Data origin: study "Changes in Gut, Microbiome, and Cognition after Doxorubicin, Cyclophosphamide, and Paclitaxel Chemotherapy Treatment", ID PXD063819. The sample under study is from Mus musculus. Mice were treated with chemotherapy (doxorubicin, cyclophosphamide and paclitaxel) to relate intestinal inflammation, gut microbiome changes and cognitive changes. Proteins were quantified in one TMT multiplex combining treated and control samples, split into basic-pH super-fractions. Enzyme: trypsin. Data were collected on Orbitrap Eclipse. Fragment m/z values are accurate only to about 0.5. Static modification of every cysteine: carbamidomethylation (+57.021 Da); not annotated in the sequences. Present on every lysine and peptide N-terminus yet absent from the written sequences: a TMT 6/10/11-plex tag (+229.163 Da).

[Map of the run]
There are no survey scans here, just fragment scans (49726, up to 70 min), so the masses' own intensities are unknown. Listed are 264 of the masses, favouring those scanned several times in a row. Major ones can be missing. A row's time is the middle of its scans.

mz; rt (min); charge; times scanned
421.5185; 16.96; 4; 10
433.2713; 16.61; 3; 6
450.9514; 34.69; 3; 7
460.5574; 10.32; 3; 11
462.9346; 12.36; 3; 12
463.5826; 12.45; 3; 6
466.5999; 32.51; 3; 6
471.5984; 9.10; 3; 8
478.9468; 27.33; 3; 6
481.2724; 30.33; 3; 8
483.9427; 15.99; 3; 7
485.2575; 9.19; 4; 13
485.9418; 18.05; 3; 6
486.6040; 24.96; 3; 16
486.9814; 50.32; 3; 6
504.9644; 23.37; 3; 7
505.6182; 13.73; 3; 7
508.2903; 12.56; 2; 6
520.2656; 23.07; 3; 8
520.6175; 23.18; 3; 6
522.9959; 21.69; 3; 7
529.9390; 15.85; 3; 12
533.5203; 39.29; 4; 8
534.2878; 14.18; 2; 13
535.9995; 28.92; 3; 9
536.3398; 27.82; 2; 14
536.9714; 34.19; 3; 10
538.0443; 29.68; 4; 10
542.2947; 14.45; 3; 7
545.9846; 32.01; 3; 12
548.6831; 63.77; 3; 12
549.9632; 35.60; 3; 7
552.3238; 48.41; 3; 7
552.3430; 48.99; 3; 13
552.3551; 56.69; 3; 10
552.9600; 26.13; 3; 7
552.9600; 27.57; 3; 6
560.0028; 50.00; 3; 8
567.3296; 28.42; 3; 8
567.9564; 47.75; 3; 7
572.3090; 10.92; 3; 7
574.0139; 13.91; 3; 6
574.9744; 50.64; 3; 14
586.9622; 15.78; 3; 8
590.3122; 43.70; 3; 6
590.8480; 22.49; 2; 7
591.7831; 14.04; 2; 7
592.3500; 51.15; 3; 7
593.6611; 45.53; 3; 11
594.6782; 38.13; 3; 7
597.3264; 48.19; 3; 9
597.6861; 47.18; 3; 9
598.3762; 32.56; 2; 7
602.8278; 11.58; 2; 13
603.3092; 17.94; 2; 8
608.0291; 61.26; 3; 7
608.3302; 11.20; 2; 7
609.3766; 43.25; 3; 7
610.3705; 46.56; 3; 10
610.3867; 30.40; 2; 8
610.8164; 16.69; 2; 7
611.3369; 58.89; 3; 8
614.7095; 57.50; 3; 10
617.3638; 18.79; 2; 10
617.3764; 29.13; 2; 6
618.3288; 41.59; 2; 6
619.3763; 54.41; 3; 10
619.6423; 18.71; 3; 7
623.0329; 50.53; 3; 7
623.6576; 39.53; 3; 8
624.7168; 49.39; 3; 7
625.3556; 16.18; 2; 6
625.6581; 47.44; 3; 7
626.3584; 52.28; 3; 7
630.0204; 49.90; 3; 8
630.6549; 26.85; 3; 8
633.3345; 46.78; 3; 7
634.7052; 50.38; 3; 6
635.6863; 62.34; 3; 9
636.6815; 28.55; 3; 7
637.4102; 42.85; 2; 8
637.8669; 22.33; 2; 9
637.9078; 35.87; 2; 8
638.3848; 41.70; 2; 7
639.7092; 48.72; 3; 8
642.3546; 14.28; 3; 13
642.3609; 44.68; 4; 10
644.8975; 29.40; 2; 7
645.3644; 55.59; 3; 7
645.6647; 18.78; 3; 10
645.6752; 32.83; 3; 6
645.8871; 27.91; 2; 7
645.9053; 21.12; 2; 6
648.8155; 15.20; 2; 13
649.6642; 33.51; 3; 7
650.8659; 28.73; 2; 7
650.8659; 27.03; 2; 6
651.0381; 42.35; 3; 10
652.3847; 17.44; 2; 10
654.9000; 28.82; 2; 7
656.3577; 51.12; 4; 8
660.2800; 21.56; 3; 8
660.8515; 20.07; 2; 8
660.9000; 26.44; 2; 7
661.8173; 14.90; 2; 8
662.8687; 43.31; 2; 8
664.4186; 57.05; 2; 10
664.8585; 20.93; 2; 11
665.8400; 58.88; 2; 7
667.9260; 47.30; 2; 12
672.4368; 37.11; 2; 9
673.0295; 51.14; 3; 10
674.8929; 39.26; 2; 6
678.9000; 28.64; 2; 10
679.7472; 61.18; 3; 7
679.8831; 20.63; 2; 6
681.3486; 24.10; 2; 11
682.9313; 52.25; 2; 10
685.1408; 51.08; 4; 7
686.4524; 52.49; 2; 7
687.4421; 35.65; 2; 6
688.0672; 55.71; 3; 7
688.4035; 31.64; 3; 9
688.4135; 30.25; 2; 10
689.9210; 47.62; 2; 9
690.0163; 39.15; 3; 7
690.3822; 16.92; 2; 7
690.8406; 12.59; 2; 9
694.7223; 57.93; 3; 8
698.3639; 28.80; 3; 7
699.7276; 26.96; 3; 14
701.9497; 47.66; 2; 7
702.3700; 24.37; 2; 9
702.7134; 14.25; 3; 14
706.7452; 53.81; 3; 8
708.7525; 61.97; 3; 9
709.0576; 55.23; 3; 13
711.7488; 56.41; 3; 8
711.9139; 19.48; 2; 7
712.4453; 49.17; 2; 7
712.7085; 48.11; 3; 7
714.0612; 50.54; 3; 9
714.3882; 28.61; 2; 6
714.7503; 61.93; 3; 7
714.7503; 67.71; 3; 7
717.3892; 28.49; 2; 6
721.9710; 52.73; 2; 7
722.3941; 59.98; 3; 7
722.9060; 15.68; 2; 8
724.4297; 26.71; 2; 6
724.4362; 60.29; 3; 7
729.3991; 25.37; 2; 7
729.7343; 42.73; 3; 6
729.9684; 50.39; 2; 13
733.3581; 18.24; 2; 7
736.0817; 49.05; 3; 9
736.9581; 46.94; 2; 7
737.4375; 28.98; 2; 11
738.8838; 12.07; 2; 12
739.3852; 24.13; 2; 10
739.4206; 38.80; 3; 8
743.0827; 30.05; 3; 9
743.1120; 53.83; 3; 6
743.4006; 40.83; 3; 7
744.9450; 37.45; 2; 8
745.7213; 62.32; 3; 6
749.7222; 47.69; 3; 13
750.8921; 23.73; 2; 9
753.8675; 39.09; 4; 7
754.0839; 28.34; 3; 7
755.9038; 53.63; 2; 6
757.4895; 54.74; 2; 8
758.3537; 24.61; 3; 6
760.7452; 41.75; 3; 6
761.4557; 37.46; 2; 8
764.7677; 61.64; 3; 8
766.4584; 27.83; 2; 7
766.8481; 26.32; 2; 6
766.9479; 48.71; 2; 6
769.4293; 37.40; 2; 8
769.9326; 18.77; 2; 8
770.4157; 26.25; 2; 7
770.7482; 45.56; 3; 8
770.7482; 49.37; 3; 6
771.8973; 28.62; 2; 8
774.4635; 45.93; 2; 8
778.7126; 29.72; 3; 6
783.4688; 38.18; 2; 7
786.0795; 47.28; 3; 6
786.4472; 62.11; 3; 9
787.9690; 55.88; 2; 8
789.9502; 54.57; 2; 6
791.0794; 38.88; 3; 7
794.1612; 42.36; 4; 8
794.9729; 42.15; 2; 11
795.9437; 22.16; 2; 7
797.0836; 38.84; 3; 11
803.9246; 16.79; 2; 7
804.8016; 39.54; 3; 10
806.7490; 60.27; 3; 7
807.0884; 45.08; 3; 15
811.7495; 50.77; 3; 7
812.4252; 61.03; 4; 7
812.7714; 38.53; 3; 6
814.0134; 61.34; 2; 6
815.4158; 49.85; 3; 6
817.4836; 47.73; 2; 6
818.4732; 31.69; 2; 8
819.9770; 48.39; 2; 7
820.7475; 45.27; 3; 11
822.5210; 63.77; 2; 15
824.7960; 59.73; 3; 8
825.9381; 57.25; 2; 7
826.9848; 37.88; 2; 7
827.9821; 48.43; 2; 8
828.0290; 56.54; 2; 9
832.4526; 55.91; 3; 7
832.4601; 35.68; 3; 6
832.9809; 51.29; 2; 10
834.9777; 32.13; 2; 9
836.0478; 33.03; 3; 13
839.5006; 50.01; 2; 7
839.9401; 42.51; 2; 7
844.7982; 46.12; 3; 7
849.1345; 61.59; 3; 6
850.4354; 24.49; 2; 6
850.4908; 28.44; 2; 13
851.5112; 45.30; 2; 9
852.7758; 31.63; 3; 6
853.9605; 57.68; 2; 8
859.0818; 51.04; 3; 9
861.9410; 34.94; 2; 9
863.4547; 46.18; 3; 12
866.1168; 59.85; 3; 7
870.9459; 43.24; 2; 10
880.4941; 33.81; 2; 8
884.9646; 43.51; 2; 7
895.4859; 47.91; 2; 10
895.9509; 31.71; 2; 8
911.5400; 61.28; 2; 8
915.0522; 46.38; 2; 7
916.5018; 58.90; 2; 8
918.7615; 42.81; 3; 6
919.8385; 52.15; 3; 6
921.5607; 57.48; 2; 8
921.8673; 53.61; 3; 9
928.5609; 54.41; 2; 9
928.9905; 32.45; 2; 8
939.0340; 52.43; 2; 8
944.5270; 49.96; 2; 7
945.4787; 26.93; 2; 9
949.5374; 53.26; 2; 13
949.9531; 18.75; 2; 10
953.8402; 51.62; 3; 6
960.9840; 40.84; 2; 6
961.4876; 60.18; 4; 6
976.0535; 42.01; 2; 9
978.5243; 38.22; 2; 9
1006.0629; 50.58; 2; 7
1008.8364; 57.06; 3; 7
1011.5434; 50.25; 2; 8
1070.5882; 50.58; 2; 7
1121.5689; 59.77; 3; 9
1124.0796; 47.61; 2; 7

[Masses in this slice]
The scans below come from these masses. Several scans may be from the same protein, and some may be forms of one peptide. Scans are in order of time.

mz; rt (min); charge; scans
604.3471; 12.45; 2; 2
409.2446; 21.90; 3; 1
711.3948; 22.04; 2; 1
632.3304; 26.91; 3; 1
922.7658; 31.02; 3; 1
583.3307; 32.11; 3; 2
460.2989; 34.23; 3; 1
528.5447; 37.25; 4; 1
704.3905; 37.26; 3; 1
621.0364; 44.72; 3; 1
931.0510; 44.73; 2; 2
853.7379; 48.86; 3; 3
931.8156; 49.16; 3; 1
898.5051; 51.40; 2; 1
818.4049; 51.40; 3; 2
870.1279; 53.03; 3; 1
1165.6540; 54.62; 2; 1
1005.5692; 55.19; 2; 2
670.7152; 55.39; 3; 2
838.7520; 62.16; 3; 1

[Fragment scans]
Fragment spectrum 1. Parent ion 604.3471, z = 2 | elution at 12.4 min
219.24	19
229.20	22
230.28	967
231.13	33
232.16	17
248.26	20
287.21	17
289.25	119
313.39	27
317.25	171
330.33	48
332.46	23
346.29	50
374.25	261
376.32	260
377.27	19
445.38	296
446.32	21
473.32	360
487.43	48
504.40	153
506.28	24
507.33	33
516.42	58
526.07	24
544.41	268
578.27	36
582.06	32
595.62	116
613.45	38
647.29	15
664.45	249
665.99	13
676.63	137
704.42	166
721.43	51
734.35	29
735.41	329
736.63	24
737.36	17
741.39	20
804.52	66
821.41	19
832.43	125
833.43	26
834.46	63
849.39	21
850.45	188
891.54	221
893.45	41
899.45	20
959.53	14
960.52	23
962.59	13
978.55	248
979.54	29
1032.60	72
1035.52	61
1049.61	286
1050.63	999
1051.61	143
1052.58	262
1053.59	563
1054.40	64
Putative IDs:
1. SGVACQK (99%)
Source protein: Plasminogen (Plg, P20918)
Assigned peaks:
b3	473.32
y4	735.41
a3	445.38
b4	544.41
b2	374.25
y1	376.32
y3	664.45
y6	891.54
b1	317.25
b5	704.42
y2	504.40
b6	832.43
a1	289.25
precursor-H2O^2	595.62
a6	804.52
y5	834.46
a4	516.42
a2	346.29
y2-NH3	487.43
b6 M+1	833.43
y1 M+1	377.27

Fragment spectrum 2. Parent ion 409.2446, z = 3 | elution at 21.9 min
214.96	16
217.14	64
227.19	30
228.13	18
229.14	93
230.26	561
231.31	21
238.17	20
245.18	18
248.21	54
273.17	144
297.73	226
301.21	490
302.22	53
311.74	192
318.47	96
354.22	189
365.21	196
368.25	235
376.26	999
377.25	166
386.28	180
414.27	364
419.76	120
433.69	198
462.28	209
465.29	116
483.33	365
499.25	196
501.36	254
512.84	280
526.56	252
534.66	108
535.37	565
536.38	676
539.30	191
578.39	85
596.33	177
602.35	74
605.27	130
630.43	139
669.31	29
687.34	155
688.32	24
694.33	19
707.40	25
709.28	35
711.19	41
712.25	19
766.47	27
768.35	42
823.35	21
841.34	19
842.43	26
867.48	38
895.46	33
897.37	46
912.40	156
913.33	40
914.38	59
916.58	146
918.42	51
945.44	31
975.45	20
Putative IDs:
1. AISEGYK (99%)
Source protein: Cytidine deaminase (Cda, P56389)
Assigned peaks:
y1	376.26
b1	301.21
b3-H2O	483.33
b2	414.27
b3	501.36
y2	539.30
y4-H2O^2	354.22
a2	386.28
y3	596.33
y1 M+1	377.25
b5	687.34
a1	273.17
b4	630.43
y3-H2O	578.39
y4-H2O	707.40
b5 M+1	688.32

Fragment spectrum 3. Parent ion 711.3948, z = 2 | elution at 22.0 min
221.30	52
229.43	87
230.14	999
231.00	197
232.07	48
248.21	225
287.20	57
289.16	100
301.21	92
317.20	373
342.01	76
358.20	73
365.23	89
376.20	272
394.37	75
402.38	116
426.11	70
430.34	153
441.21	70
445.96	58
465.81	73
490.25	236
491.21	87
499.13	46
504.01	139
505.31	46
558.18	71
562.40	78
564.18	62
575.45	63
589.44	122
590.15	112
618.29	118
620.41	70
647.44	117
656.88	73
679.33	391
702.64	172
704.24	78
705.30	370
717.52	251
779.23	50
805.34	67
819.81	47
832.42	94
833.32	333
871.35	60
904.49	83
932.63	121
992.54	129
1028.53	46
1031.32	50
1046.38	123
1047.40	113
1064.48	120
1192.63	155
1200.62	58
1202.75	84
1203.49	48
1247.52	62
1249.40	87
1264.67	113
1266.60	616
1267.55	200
Putative IDs:
1. SICDQVNK (99%)
Source protein: Caspase-8 (Casp8, O89110)
Assigned peaks:
b1	317.20
b4	705.30
b5	833.32
y1	376.20
y4	717.52
y2	490.25
precursor-H2O^2	702.64
b2	430.34
y6	992.54
b7	1046.38
y3	589.44
b6	932.63
a2	402.38
b3	590.15
a1	289.16
y5	832.42
y2 M+1	491.21
a6	904.49
a3	562.40
y1-H2O	358.20
a5	805.34
b7-H2O	1028.53

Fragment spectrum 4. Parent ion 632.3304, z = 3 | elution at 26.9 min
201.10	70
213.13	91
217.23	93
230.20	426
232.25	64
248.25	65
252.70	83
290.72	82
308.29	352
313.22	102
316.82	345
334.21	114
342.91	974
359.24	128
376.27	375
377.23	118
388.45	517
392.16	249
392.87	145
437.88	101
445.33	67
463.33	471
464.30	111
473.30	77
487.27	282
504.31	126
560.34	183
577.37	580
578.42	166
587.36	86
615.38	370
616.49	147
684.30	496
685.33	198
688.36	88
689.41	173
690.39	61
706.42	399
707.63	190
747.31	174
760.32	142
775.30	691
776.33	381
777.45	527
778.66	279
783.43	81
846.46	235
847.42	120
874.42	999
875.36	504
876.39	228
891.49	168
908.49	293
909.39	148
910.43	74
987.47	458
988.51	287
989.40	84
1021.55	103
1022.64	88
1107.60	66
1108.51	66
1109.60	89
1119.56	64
Putative IDs:
1. EQQCVIMAENSK (99%)
Source protein: Plasminogen (Plg, P20918)
Assigned peaks:
b5	874.42
b4	775.30
y3	577.37
y5	777.45
b5 M+1	875.36
y2	463.33
b6	987.47
y4	706.42
b4 M+1	776.33
y1	376.27
b3	615.38
b3^2	308.29
y6	908.49
b6 M+1	988.51
b2	487.27
a5	846.46
y4-NH3	689.41
y6-NH3	891.49
y3 M+1	578.42
y6 M+1	909.39
b3 M+1	616.49
b1	359.24
y1 M+1	377.23
y2 M+1	464.30
y7	1021.55
b5^2	437.88
y4-H2O	688.36
a3	587.36
y2-H2O	445.33
y2^2	232.25
y4-NH3 M+1	690.39

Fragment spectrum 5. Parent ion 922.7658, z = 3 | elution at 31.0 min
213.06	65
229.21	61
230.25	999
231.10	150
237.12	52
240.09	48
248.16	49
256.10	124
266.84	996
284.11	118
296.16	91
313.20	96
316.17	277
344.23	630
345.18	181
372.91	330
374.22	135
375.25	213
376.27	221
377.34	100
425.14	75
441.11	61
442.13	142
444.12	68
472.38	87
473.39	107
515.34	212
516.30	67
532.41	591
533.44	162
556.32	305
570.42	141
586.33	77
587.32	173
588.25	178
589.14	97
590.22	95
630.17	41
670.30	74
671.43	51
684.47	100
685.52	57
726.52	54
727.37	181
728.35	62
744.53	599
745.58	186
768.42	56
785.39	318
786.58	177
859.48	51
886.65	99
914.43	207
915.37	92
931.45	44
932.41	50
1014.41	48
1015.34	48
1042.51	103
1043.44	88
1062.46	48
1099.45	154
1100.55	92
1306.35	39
Putative IDs:
1. NPDNDEQGPWCYTTDPDKR (99%)
Source protein: Plasminogen (Plg, P20918)
Assigned peaks:
y2^2	266.84
b1	344.23
y4	744.53
y2	532.41
y4^2	372.91
b5	785.39
b3	556.32
a1	316.17
y2-NH3	515.34
b6	914.43
y4 M+1	745.58
y4-NH3	727.37
b5 M+1	786.58
y2 M+1	533.44
b8	1099.45
b7	1042.51
b6 M+1	915.37
b8 M+1	1100.55
b4	670.30
y2-NH3 M+1	516.30
y4-NH3 M+1	728.35
b5-NH3	768.42
y4-H2O	726.52
y5	859.48

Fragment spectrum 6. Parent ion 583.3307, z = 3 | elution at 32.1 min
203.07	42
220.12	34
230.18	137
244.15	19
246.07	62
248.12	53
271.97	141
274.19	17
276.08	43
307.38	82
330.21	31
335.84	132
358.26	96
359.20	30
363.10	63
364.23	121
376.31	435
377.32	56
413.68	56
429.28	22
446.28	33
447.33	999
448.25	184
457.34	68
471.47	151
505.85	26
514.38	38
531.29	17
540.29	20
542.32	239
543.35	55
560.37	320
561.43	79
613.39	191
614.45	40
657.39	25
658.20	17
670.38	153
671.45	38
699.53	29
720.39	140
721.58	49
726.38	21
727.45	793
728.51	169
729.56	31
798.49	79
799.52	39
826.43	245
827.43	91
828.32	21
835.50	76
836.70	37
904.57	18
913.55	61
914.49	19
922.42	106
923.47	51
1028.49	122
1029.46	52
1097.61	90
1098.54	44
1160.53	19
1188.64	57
Putative IDs:
1. QLAAGGVSDCLAK (99%)
Source protein: Plasminogen (Plg, P20918)
Assigned peaks:
y2	447.33
b6	727.45
y1	376.31
y3	560.37
b7	826.43
b3	542.32
b4	613.39
y2 M+1	448.25
b6 M+1	728.51
b5	670.38
y4	720.39
b5^2	335.84
b9	1028.49
b6^2	364.23
y6	922.42
b1	358.26
b7 M+1	827.43
b4^2	307.38
y3 M+1	561.43
y5	835.50
b8^2	457.34
b8	913.55
y1 M+1	377.32
b7^2	413.68
b9 M+1	1029.46
y6 M+1	923.47
y4 M+1	721.58
b4 M+1	614.45
a3	514.38
b5 M+1	671.45
y5 M+1	836.70
a1	330.21
b9-H2O^2	505.85
y2-H2O	429.28
b8 M+1	914.49

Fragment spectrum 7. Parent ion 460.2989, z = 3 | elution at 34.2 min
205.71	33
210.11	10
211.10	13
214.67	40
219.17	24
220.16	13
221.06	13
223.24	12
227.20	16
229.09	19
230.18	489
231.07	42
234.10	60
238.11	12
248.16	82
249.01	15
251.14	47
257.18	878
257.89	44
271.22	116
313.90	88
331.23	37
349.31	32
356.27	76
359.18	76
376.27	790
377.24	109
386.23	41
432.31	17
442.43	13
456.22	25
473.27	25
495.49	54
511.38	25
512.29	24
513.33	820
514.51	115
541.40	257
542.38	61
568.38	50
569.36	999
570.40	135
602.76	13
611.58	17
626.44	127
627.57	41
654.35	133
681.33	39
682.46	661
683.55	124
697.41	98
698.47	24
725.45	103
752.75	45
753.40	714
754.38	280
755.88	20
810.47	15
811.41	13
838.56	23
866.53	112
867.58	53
Putative IDs:
1. QLPQLPPK (50%)
2. LQPLQPPK (35%)
More than one peptide fits the precursor and some of the fragments.
Source protein: Regulating synaptic membrane exocytosis protein 2 (Rims2, Q9EQZ7), if the peptide is right
Assigned peaks for the first candidate:
y1	376.27
y1 M+1	377.24
b3	568.38
y7^2	511.38
y2	473.27

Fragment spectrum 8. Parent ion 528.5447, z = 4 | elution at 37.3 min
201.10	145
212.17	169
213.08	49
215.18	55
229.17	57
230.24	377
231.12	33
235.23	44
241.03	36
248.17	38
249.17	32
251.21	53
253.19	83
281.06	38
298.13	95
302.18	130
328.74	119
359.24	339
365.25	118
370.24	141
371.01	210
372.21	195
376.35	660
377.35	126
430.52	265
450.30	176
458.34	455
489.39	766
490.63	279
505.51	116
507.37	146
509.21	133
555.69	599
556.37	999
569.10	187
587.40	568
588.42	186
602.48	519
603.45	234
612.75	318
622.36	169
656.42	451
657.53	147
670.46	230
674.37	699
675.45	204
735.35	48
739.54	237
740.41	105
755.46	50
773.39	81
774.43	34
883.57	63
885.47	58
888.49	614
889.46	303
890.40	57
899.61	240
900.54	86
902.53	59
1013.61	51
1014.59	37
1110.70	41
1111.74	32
Putative IDs:
1. EVESVDLPNCHLIK (99%)
Source protein: Serum paraoxonase/arylesterase 2 (Pon2, Q62086)
Assigned peaks:
y2	489.39
b4	674.37
y1	376.35
b6	888.49
y7^2	555.69
b3	587.40
y3	602.48
b2	458.34
b4-H2O	656.42
b1	359.24
y8^2	612.75
b6 M+1	889.46
y5	899.61
y4	739.54
y3 M+1	603.45
b4 M+1	675.45
b3 M+1	588.42
y5^2	450.30
b4-H2O M+1	657.53
y6^2	507.37
y11^3	509.21
y1 M+1	377.35
y4 M+1	740.41
y5 M+1	900.54
b5	773.39
y6	1013.61
y7	1110.70
y6 M+1	1014.59
b5 M+1	774.43
y7 M+1	1111.74

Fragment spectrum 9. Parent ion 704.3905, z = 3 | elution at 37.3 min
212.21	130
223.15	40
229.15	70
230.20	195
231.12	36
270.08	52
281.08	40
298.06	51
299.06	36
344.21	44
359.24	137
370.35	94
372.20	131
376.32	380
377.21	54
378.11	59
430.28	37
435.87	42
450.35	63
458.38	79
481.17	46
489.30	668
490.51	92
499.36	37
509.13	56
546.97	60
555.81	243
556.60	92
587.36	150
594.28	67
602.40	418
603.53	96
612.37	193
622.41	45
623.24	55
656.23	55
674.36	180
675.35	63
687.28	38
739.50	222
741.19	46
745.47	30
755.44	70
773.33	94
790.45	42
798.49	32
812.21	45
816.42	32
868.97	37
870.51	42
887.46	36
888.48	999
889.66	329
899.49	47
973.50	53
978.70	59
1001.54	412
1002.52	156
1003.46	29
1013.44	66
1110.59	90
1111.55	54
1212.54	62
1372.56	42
The same neutral mass as scan 8, at another charge and at about the same time. Shared peaks include that scan's y3, y4, y5, y5^2, y6, y7, y7^2 and y8^2.
Putative IDs:
1. EVESVDLPNCHLIK (99%)
Source protein: Serum paraoxonase/arylesterase 2 (Pon2, Q62086)
Assigned peaks:
b6	888.48
y2	489.30
y3	602.40
b7	1001.54
y1	376.32
b6 M+1	889.66
y7^2	555.81
y4	739.50
y8^2	612.37
b4	674.36
b7 M+1	1002.52
b3	587.36
b1	359.24
y3 M+1	603.53
b5	773.33
y4^2	370.35
y7	1110.59
b2	458.38
y6	1013.44
y5^2	450.35
b4 M+1	675.35
b9	1212.54
y7 M+1	1111.55
y1 M+1	377.21
y5	899.49
b6-H2O	870.51
b10	1372.56
a2	430.28
a5	745.47

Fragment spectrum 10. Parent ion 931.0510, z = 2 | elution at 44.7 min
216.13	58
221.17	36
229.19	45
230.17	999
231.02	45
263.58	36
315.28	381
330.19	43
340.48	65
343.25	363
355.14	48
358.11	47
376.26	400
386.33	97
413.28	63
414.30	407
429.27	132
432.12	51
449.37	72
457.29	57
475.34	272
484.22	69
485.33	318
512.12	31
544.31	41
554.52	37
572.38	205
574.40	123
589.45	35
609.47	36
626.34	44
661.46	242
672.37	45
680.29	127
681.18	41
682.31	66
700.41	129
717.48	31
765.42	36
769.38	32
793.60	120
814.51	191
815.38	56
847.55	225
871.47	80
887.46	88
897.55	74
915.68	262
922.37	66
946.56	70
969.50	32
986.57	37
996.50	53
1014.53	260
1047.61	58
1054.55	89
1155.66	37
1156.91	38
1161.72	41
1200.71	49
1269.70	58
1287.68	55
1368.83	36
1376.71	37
Putative IDs:
1. IAASQNTVWSVVK (99%)
Source protein: Mitochondrial ornithine transporter 1 (Slc25a15, Q9WVD5)
Assigned peaks:
b2	414.30
y1	376.26
a1	315.28
b1	343.25
b3	485.33
y2	475.34
b7	915.68
b8	1014.53
y4	661.46
y5	847.55
b4	572.38
b6	814.51
b5	700.41
y3	574.40
a2	386.33
a7	887.46
b7-H2O	897.55
y6	946.56
b5-H2O	682.31
y7	1047.61
b10-H2O	1269.70
b6 M+1	815.38
b10	1287.68
b8-H2O	996.50
b9	1200.71
a5	672.37
y8	1161.72
a4	544.31
a8	986.57
y10	1376.71
b11-H2O	1368.83

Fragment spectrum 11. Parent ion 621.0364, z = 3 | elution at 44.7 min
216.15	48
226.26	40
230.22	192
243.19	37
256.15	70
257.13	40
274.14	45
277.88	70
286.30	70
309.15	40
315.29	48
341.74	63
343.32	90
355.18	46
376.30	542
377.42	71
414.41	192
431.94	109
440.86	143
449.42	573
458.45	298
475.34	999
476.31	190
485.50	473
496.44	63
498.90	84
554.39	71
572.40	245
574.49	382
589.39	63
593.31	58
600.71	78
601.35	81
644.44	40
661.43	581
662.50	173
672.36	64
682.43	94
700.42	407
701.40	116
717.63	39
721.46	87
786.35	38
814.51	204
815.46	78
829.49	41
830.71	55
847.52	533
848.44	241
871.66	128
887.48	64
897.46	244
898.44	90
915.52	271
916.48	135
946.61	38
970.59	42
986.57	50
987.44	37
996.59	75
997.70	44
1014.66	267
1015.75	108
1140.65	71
The same neutral mass as scan 10, at another charge and at about the same time. The peaks in common include that scan's b7, b8, y1, y2, y3, y4, y5 and y6.
Putative IDs:
1. IAASQNTVWSVVK (99%)
Source protein: Mitochondrial ornithine transporter 1 (Slc25a15, Q9WVD5)
Assigned peaks:
y2	475.34
y4	661.43
b7-H2O^2	449.42
y1	376.30
y5	847.52
b3	485.50
b5	700.42
y3	574.49
b7^2	458.45
b7	915.52
b8	1014.66
b4	572.40
b7-H2O	897.46
y5 M+1	848.44
b6	814.51
b2	414.41
y2 M+1	476.31
y4 M+1	662.50
b7 M+1	916.48
b5 M+1	701.40
b8 M+1	1015.75
b5-H2O	682.43
b7-H2O M+1	898.44
b1	343.32
b8-H2O^2	498.90
b6 M+1	815.46
b8-H2O	996.59
y1 M+1	377.42
b4-H2O	554.39
a1	315.29
b8-H2O M+1	997.70
y5-H2O	829.49
y6	946.61

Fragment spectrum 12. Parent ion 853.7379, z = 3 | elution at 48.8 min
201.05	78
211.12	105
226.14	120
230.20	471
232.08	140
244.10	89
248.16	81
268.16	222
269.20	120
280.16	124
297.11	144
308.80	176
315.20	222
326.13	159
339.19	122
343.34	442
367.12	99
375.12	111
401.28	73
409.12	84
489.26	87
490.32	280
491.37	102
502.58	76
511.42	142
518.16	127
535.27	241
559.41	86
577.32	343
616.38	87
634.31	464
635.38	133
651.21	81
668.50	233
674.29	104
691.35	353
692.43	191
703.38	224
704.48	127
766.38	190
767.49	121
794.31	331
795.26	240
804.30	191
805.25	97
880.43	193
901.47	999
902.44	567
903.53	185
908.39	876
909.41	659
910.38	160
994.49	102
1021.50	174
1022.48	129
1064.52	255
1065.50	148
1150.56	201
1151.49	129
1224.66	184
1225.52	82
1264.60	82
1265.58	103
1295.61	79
Putative IDs:
1. IFSGCNIENACYPLGVCAER (99%)
Source protein: Cytidine deaminase (Cda, P56389)
Assigned peaks:
y8	901.47
b6	908.39
y8 M+1	902.44
y5	634.31
b1	343.34
y6	691.35
b3	577.32
b5	794.31
b2	490.32
y9	1064.52
y4	535.27
b10^2	668.50
a1	315.20
y4^2	268.16
b8	1150.56
a6	880.43
y6 M+1	692.43
y7	804.30
a5	766.38
y10	1224.66
b7	1021.50
y9 M+1	1065.50
y5 M+1	635.38
b7 M+1	1022.48
b8 M+1	1151.49
y4-NH3	518.16
y3	375.12
y6-NH3	674.29
b2 M+1	491.37
y7 M+1	805.25
b4-H2O	616.38
b3-H2O	559.41
y10 M+1	1225.52
b9	1264.60
y11	1295.61

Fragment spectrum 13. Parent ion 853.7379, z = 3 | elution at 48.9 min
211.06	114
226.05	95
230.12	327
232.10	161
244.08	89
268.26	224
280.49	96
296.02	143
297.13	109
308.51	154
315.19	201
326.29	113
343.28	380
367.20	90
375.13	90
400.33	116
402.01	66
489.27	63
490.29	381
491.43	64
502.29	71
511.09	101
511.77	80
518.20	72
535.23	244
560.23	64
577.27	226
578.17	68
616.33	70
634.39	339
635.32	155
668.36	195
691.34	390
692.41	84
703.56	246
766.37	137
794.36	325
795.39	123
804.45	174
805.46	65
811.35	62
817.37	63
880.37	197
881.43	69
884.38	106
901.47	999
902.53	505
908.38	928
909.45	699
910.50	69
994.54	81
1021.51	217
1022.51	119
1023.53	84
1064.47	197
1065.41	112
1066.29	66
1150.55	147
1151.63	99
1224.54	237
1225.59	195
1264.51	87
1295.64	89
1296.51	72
The same precursor as scan 12 and at about the same time. The peaks in common include that scan's y4, y4^2, y6, y7, y8, y9, y10 and y11.
Putative IDs:
1. IFSGCNIENACYPLGVCAER (99%)
Source protein: Cytidine deaminase (Cda, P56389)
Assigned peaks:
y8	901.47
b6	908.38
y8 M+1	902.53
y6	691.34
b2	490.29
b1	343.28
b4 or y5	634.39
b5	794.36
y4	535.23
y10	1224.54
b3	577.27
y4^2	268.26
b7	1021.51
a1	315.19
y9	1064.47
b10^2	668.36
y10 M+1	1225.59
y7	804.45
b8	1150.55
a5	766.37
b5 M+1	795.39
b7 M+1	1022.51
y9 M+1	1065.41
y8-NH3	884.38
b8 M+1	1151.63
y3	375.13
y11	1295.64
b9	1264.51
y6 M+1	692.41
y4-NH3	518.20
y11 M+1	1296.51
b3 M+1	578.17
y7 M+1	805.46
b2 M+1	491.43
y14-H2O^2	817.37

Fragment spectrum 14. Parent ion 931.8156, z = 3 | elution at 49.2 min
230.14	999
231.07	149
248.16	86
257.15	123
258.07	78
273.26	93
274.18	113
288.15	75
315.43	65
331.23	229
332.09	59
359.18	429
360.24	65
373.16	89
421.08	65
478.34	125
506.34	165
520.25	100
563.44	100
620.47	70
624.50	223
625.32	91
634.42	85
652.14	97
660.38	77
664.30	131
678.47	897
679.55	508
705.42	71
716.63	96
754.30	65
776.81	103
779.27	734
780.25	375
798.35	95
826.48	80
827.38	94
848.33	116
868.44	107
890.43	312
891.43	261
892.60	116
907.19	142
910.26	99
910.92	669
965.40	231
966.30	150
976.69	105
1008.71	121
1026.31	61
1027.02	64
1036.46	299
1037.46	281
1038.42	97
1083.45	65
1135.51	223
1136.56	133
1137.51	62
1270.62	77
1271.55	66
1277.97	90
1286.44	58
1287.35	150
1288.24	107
Putative IDs:
1. EFGTDWAVYM(ox)TKPDGTFVVR (99%)
Source protein: Cytidine deaminase (Cda, P56389)
Assigned peaks:
y6	678.47
b5	779.27
y6 M+1	679.55
b1	359.18
b5 M+1	780.25
y8	890.43
b7	1036.46
b6	965.40
a1	331.23
b8	1135.51
y9^2	624.50
b2	506.34
b6 M+1	966.30
b8 M+1	1136.56
b4	664.30
a2	478.34
y2-NH3	257.15
y2	274.18
y4	520.25
y3	373.16
a9	1270.62
y6-H2O	660.38
b1 M+1	360.24

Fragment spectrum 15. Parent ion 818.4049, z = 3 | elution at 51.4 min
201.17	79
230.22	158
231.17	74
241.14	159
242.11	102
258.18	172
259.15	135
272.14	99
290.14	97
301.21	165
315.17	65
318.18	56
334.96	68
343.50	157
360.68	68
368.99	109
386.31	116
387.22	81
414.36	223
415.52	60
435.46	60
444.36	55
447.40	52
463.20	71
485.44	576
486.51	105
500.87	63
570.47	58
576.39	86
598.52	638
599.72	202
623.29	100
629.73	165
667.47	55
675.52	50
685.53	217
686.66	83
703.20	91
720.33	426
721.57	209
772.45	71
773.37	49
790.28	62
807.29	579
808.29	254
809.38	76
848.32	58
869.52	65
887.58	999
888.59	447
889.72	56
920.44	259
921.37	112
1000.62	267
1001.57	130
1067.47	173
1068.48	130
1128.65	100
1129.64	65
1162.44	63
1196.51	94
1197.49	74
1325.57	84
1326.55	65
Putative IDs:
1. AIAISSDLQEEFISPCGACR (99%)
Source protein: Cytidine deaminase (Cda, P56389)
Assigned peaks:
b7	887.58
b4	598.52
y7	807.29
b3	485.44
b7 M+1	888.59
y6	720.33
b8	1000.62
y8	920.44
y7 M+1	808.29
b2	414.36
b5	685.53
y9	1067.47
b10^2	629.73
b1	301.21
b5^2	343.50
y9 M+1	1068.48
b8 M+1	1001.57
a2	386.31
y8 M+1	921.37
b3 M+1	486.51
y5	623.29
b9	1128.65
y10	1196.51
y6-NH3	703.20
y11	1325.57
b5 M+1	686.66
y10 M+1	1197.49
y4	463.20
b6	772.45
y6^2	360.68
y11 M+1	1326.55
b9 M+1	1129.64
b7-H2O	869.52
b8^2	500.87
y7-NH3	790.28
b2 M+1	415.52
a4	570.47
y2-NH3	318.18
b5-H2O	667.47

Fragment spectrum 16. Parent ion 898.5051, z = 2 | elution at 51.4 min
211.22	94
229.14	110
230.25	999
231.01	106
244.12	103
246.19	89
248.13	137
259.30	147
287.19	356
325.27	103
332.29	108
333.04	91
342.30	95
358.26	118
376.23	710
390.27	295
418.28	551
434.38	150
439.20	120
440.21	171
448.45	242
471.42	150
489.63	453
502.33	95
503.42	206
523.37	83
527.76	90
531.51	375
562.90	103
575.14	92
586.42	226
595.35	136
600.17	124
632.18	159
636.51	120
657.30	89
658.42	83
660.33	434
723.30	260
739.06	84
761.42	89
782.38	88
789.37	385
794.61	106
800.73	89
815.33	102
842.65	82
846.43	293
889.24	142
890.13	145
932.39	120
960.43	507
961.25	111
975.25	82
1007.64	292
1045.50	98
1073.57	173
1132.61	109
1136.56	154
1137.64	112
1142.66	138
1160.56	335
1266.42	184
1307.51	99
Putative IDs:
1. GMLEEGNLSFLK (99%)
Source protein: Caspase-8 (Casp8, O89110)
Assigned peaks:
y1	376.23
b2	418.28
b7	960.43
b4	660.33
b5	789.37
b1	287.19
b9	1160.56
a2	390.27
b6	846.43
y7	1007.64
b8	1073.57
y8	1136.56
y2-H2O	471.42
y3	636.51
y1-H2O	358.26
y8 M+1	1137.64
b7 M+1	961.25
a9	1132.61
b10	1307.51
a5	761.42

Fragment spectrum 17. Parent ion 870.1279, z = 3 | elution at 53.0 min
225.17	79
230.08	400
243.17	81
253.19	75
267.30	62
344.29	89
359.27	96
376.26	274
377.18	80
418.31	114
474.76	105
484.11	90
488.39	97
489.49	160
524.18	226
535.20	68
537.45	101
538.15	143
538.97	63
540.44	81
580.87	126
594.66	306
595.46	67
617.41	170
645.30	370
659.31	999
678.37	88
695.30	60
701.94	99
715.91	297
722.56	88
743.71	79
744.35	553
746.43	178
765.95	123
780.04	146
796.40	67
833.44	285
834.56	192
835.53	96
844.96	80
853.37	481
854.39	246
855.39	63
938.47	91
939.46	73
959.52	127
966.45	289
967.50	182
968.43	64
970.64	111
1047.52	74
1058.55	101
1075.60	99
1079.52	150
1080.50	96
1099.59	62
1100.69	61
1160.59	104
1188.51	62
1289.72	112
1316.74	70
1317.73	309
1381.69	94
Putative IDs:
1. FGTCTGILTSLEEHSEQLK (99%)
Source protein: D-glutamate cyclase, mitochondrial (Dglucy, Q8BH86)
Assigned peaks:
b6	853.37
b7	966.45
y5	833.44
y1	376.26
b6 M+1	854.39
y5 M+1	834.56
b7 M+1	967.50
y4	746.43
y3	617.41
b8	1079.52
y6	970.64
b8 M+1	1080.50
y1-NH3	359.27
a7	938.47
b8^2	540.44
b3	535.20
b5	796.40
y7	1099.59
b4	695.30

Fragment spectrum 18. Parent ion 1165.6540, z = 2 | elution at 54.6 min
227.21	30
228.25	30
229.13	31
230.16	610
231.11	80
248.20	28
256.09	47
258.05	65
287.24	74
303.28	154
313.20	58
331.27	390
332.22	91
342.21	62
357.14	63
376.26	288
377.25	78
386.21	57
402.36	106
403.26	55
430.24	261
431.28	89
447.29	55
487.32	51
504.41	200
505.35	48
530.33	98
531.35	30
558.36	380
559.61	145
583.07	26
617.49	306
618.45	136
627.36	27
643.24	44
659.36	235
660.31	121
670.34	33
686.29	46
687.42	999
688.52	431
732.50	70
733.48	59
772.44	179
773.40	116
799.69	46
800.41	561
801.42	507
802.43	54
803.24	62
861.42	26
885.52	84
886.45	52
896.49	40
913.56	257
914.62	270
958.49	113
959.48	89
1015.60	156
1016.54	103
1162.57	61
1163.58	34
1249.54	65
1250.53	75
Putative IDs:
1. TVQELLPASFGPEDLQK (99%)
Source protein: Cytidine deaminase (Cda, P56389)
Assigned peaks:
b4	687.42
b5	800.41
b4 M+1	688.52
b1	331.27
b3	558.36
y3	617.49
y1	376.26
b2	430.24
b6	913.56
a4	659.36
y2	504.41
a5	772.44
y7	1015.60
a1	303.28
y3 M+1	618.45
y6	958.49
a2	402.36
y7 M+1	1016.54
a3	530.33
b2 M+1	431.28
y6 M+1	959.48
a6	885.52
y1 M+1	377.25
y4	732.50
y9	1249.54
y8	1162.57
y2-NH3	487.32
y2 M+1	505.35
b6-NH3	896.49
y8 M+1	1163.58
b4-NH3	670.34
y5	861.42

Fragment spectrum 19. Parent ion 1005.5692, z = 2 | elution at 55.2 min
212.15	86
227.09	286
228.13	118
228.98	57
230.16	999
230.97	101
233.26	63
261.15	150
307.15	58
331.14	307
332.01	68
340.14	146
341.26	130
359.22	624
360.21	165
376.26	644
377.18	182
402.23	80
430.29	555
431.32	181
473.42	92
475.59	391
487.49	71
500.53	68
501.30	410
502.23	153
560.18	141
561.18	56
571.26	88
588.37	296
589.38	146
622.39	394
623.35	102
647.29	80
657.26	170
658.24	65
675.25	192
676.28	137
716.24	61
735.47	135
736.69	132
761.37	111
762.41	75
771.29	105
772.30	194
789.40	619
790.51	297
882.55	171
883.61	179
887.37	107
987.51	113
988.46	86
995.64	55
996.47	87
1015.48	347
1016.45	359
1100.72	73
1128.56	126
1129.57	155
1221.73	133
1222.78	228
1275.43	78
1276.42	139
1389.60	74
Putative IDs:
1. EAASSNPEIFLFVK (99%)
Source protein: Chloride intracellular channel protein (Clic5, A0A668KLB7)
Assigned peaks:
y1	376.26
b1	359.22
b6	789.40
b2	430.29
b3	501.30
y3	622.39
b8	1015.48
a1	331.14
b6 M+1	790.51
b4	588.37
b6-NH3	772.30
b5	675.25
y1 M+1	377.18
b2 M+1	431.32
y5	882.55
b5-H2O	657.26
b1 M+1	360.21
b3 M+1	502.23
b4 M+1	589.38
y4	735.47
y8	1221.73
b9	1128.56
a8	987.51
a6	761.37
y3 M+1	623.35
a3	473.42
b4-NH3	571.26
precursor-H2O^2	996.47
a5	647.29
a2	402.23
a9	1100.72
b5-H2O M+1	658.24
y6	995.64

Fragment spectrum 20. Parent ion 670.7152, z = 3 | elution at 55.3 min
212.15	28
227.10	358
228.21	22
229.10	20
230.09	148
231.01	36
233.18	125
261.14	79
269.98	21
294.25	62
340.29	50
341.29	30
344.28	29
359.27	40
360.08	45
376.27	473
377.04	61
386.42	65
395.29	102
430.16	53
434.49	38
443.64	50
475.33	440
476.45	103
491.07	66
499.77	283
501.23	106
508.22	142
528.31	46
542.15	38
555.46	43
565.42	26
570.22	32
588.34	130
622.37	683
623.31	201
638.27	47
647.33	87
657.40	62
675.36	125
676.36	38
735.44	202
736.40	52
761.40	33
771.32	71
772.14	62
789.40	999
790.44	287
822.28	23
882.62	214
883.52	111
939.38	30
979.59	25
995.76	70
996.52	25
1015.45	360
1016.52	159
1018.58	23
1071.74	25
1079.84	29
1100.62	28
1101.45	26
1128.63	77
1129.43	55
Same neutral mass as scan 19, in a different charge state and at about the same time. Shared peaks include scan 19's b6, b8, b9, y1, y3, y4, y5 and y6.
Putative IDs:
1. EAASSNPEIFLFVK (99%)
Source protein: Chloride intracellular channel protein (Clic5, A0A668KLB7)
Assigned peaks:
b6	789.40
y3	622.37
y1	376.27
y2	475.33
b8	1015.45
b6 M+1	790.44
y5	882.62
y4	735.44
y3 M+1	623.31
b8 M+1	1016.52
b8^2	508.22
b4	588.34
b5	675.36
y5 M+1	883.52
b3	501.23
y2 M+1	476.45
b6^2	395.29
a5	647.33
b9	1128.63
y6	995.76
b5-H2O	657.40
b2	430.16
y4 M+1	736.40
b5 M+1	676.36
a6	761.40

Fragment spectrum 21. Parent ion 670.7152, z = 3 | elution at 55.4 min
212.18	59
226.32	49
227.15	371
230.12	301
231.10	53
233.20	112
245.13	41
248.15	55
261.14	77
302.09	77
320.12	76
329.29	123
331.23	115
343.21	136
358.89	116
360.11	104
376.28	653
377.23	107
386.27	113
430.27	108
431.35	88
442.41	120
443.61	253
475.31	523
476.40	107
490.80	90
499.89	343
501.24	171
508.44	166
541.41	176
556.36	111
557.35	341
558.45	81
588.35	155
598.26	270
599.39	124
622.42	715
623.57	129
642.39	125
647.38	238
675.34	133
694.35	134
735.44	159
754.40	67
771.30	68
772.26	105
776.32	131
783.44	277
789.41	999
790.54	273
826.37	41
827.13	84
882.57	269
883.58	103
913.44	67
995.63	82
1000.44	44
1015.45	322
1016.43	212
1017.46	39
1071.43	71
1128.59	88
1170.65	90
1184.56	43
Same precursor as scan 20 and at about the same time. Shared peaks include scan 20's b8^2, b9, y1, y2, y3, y4, y5 and y6.
Putative IDs:
1. EAASSNPEIFLFVK (99%)
Source protein: Chloride intracellular channel protein (Clic5, A0A668KLB7)
Assigned peaks:
b6	789.41
y3	622.42
y1	376.28
y2	475.31
b8	1015.45
b6 M+1	790.54
y5	882.57
b7^2	443.61
a5	647.38
b8 M+1	1016.43
b3	501.24
b8^2	508.44
y4	735.44
b4	588.35
b5	675.34
y3 M+1	623.57
a1	331.23
b2	430.27
y2 M+1	476.40
y1 M+1	377.23
y5 M+1	883.58
b9	1128.59
y6	995.63
b6-H2O	771.30
y13^2	826.37

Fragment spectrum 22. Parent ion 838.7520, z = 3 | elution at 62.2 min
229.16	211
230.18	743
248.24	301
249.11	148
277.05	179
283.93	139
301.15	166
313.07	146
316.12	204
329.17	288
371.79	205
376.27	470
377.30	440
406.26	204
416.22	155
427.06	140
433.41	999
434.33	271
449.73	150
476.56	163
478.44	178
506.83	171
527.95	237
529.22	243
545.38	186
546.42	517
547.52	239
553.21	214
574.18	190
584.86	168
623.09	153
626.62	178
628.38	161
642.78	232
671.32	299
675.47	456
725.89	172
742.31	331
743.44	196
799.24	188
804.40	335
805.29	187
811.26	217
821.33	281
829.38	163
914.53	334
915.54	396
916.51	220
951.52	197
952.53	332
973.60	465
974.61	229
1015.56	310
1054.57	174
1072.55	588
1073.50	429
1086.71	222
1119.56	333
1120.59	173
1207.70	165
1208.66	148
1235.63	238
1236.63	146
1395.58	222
Putative IDs:
1. FFFAGDTGYCPAFEEIGK (99%)
Source protein: N-acyl-phosphatidylethanolamine-hydrolyzing phospholipase D (Napepld, Q8BH82)
Assigned peaks:
y2	433.41
b8	1072.55
y3	546.42
y1	376.27
y4	675.47
b8 M+1	1073.50
y5	804.40
b6	914.53
y8	1119.56
b4	742.31
b7	1015.56
b3	671.32
y2 M+1	434.33
y3 M+1	547.52
b9	1235.63
b10	1395.58
y6	951.52
b4 M+1	743.44
y5 M+1	805.29
b8-H2O	1054.57
y8 M+1	1120.59
y6^2	476.56
b9 M+1	1236.63

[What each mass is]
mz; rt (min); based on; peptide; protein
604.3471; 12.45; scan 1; SGVACQK; Plg
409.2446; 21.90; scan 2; AISEGYK; Cda
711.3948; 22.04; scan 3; SICDQVNK; Casp8
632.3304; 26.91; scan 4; EQQCVIMAENSK; Plg
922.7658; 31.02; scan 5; NPDNDEQGPWCYTTDPDKR; Plg
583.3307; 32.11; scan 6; QLAAGGVSDCLAK; Plg
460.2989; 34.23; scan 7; QLPQLPPK (uncertain); Rims2, if the peptide is right
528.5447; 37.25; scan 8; EVESVDLPNCHLIK; Pon2
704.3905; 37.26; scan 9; EVESVDLPNCHLIK; Pon2
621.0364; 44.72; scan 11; IAASQNTVWSVVK; Slc25a15
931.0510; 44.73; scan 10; IAASQNTVWSVVK; Slc25a15
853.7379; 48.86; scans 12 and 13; IFSGCNIENACYPLGVCAER; Cda
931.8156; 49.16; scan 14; EFGTDWAVYM(ox)TKPDGTFVVR; Cda
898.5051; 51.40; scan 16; GMLEEGNLSFLK; Casp8
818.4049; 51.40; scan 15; AIAISSDLQEEFISPCGACR; Cda
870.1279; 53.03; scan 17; FGTCTGILTSLEEHSEQLK; Dglucy
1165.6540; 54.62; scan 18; TVQELLPASFGPEDLQK; Cda
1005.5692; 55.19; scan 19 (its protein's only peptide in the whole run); EAASSNPEIFLFVK; Clic5 (rests on one peptide)
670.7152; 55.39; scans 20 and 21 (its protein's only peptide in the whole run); EAASSNPEIFLFVK; Clic5 (rests on one peptide)
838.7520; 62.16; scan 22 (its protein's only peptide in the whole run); FFFAGDTGYCPAFEEIGK; Napepld (rests on one peptide)

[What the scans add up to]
- Scans 1, 4, 5 and 6: 4 peptides of Plasminogen (Plg, P20918). These scans cover residues 40-52, 70-81, 120-126 and 154-172 of its 812 residues.
- Scans 2, 12, 13, 14, 15 and 18: 5 peptides of Cytidine deaminase (Cda, P56389). These scans cover residues 49-68, 74-80, 84-103 and 108-144 of its 146 residues.
- Scans 3 and 16: 2 peptides of Caspase-8 (Casp8, O89110). These scans cover residues 52-63 and 162-169 of its 480 residues.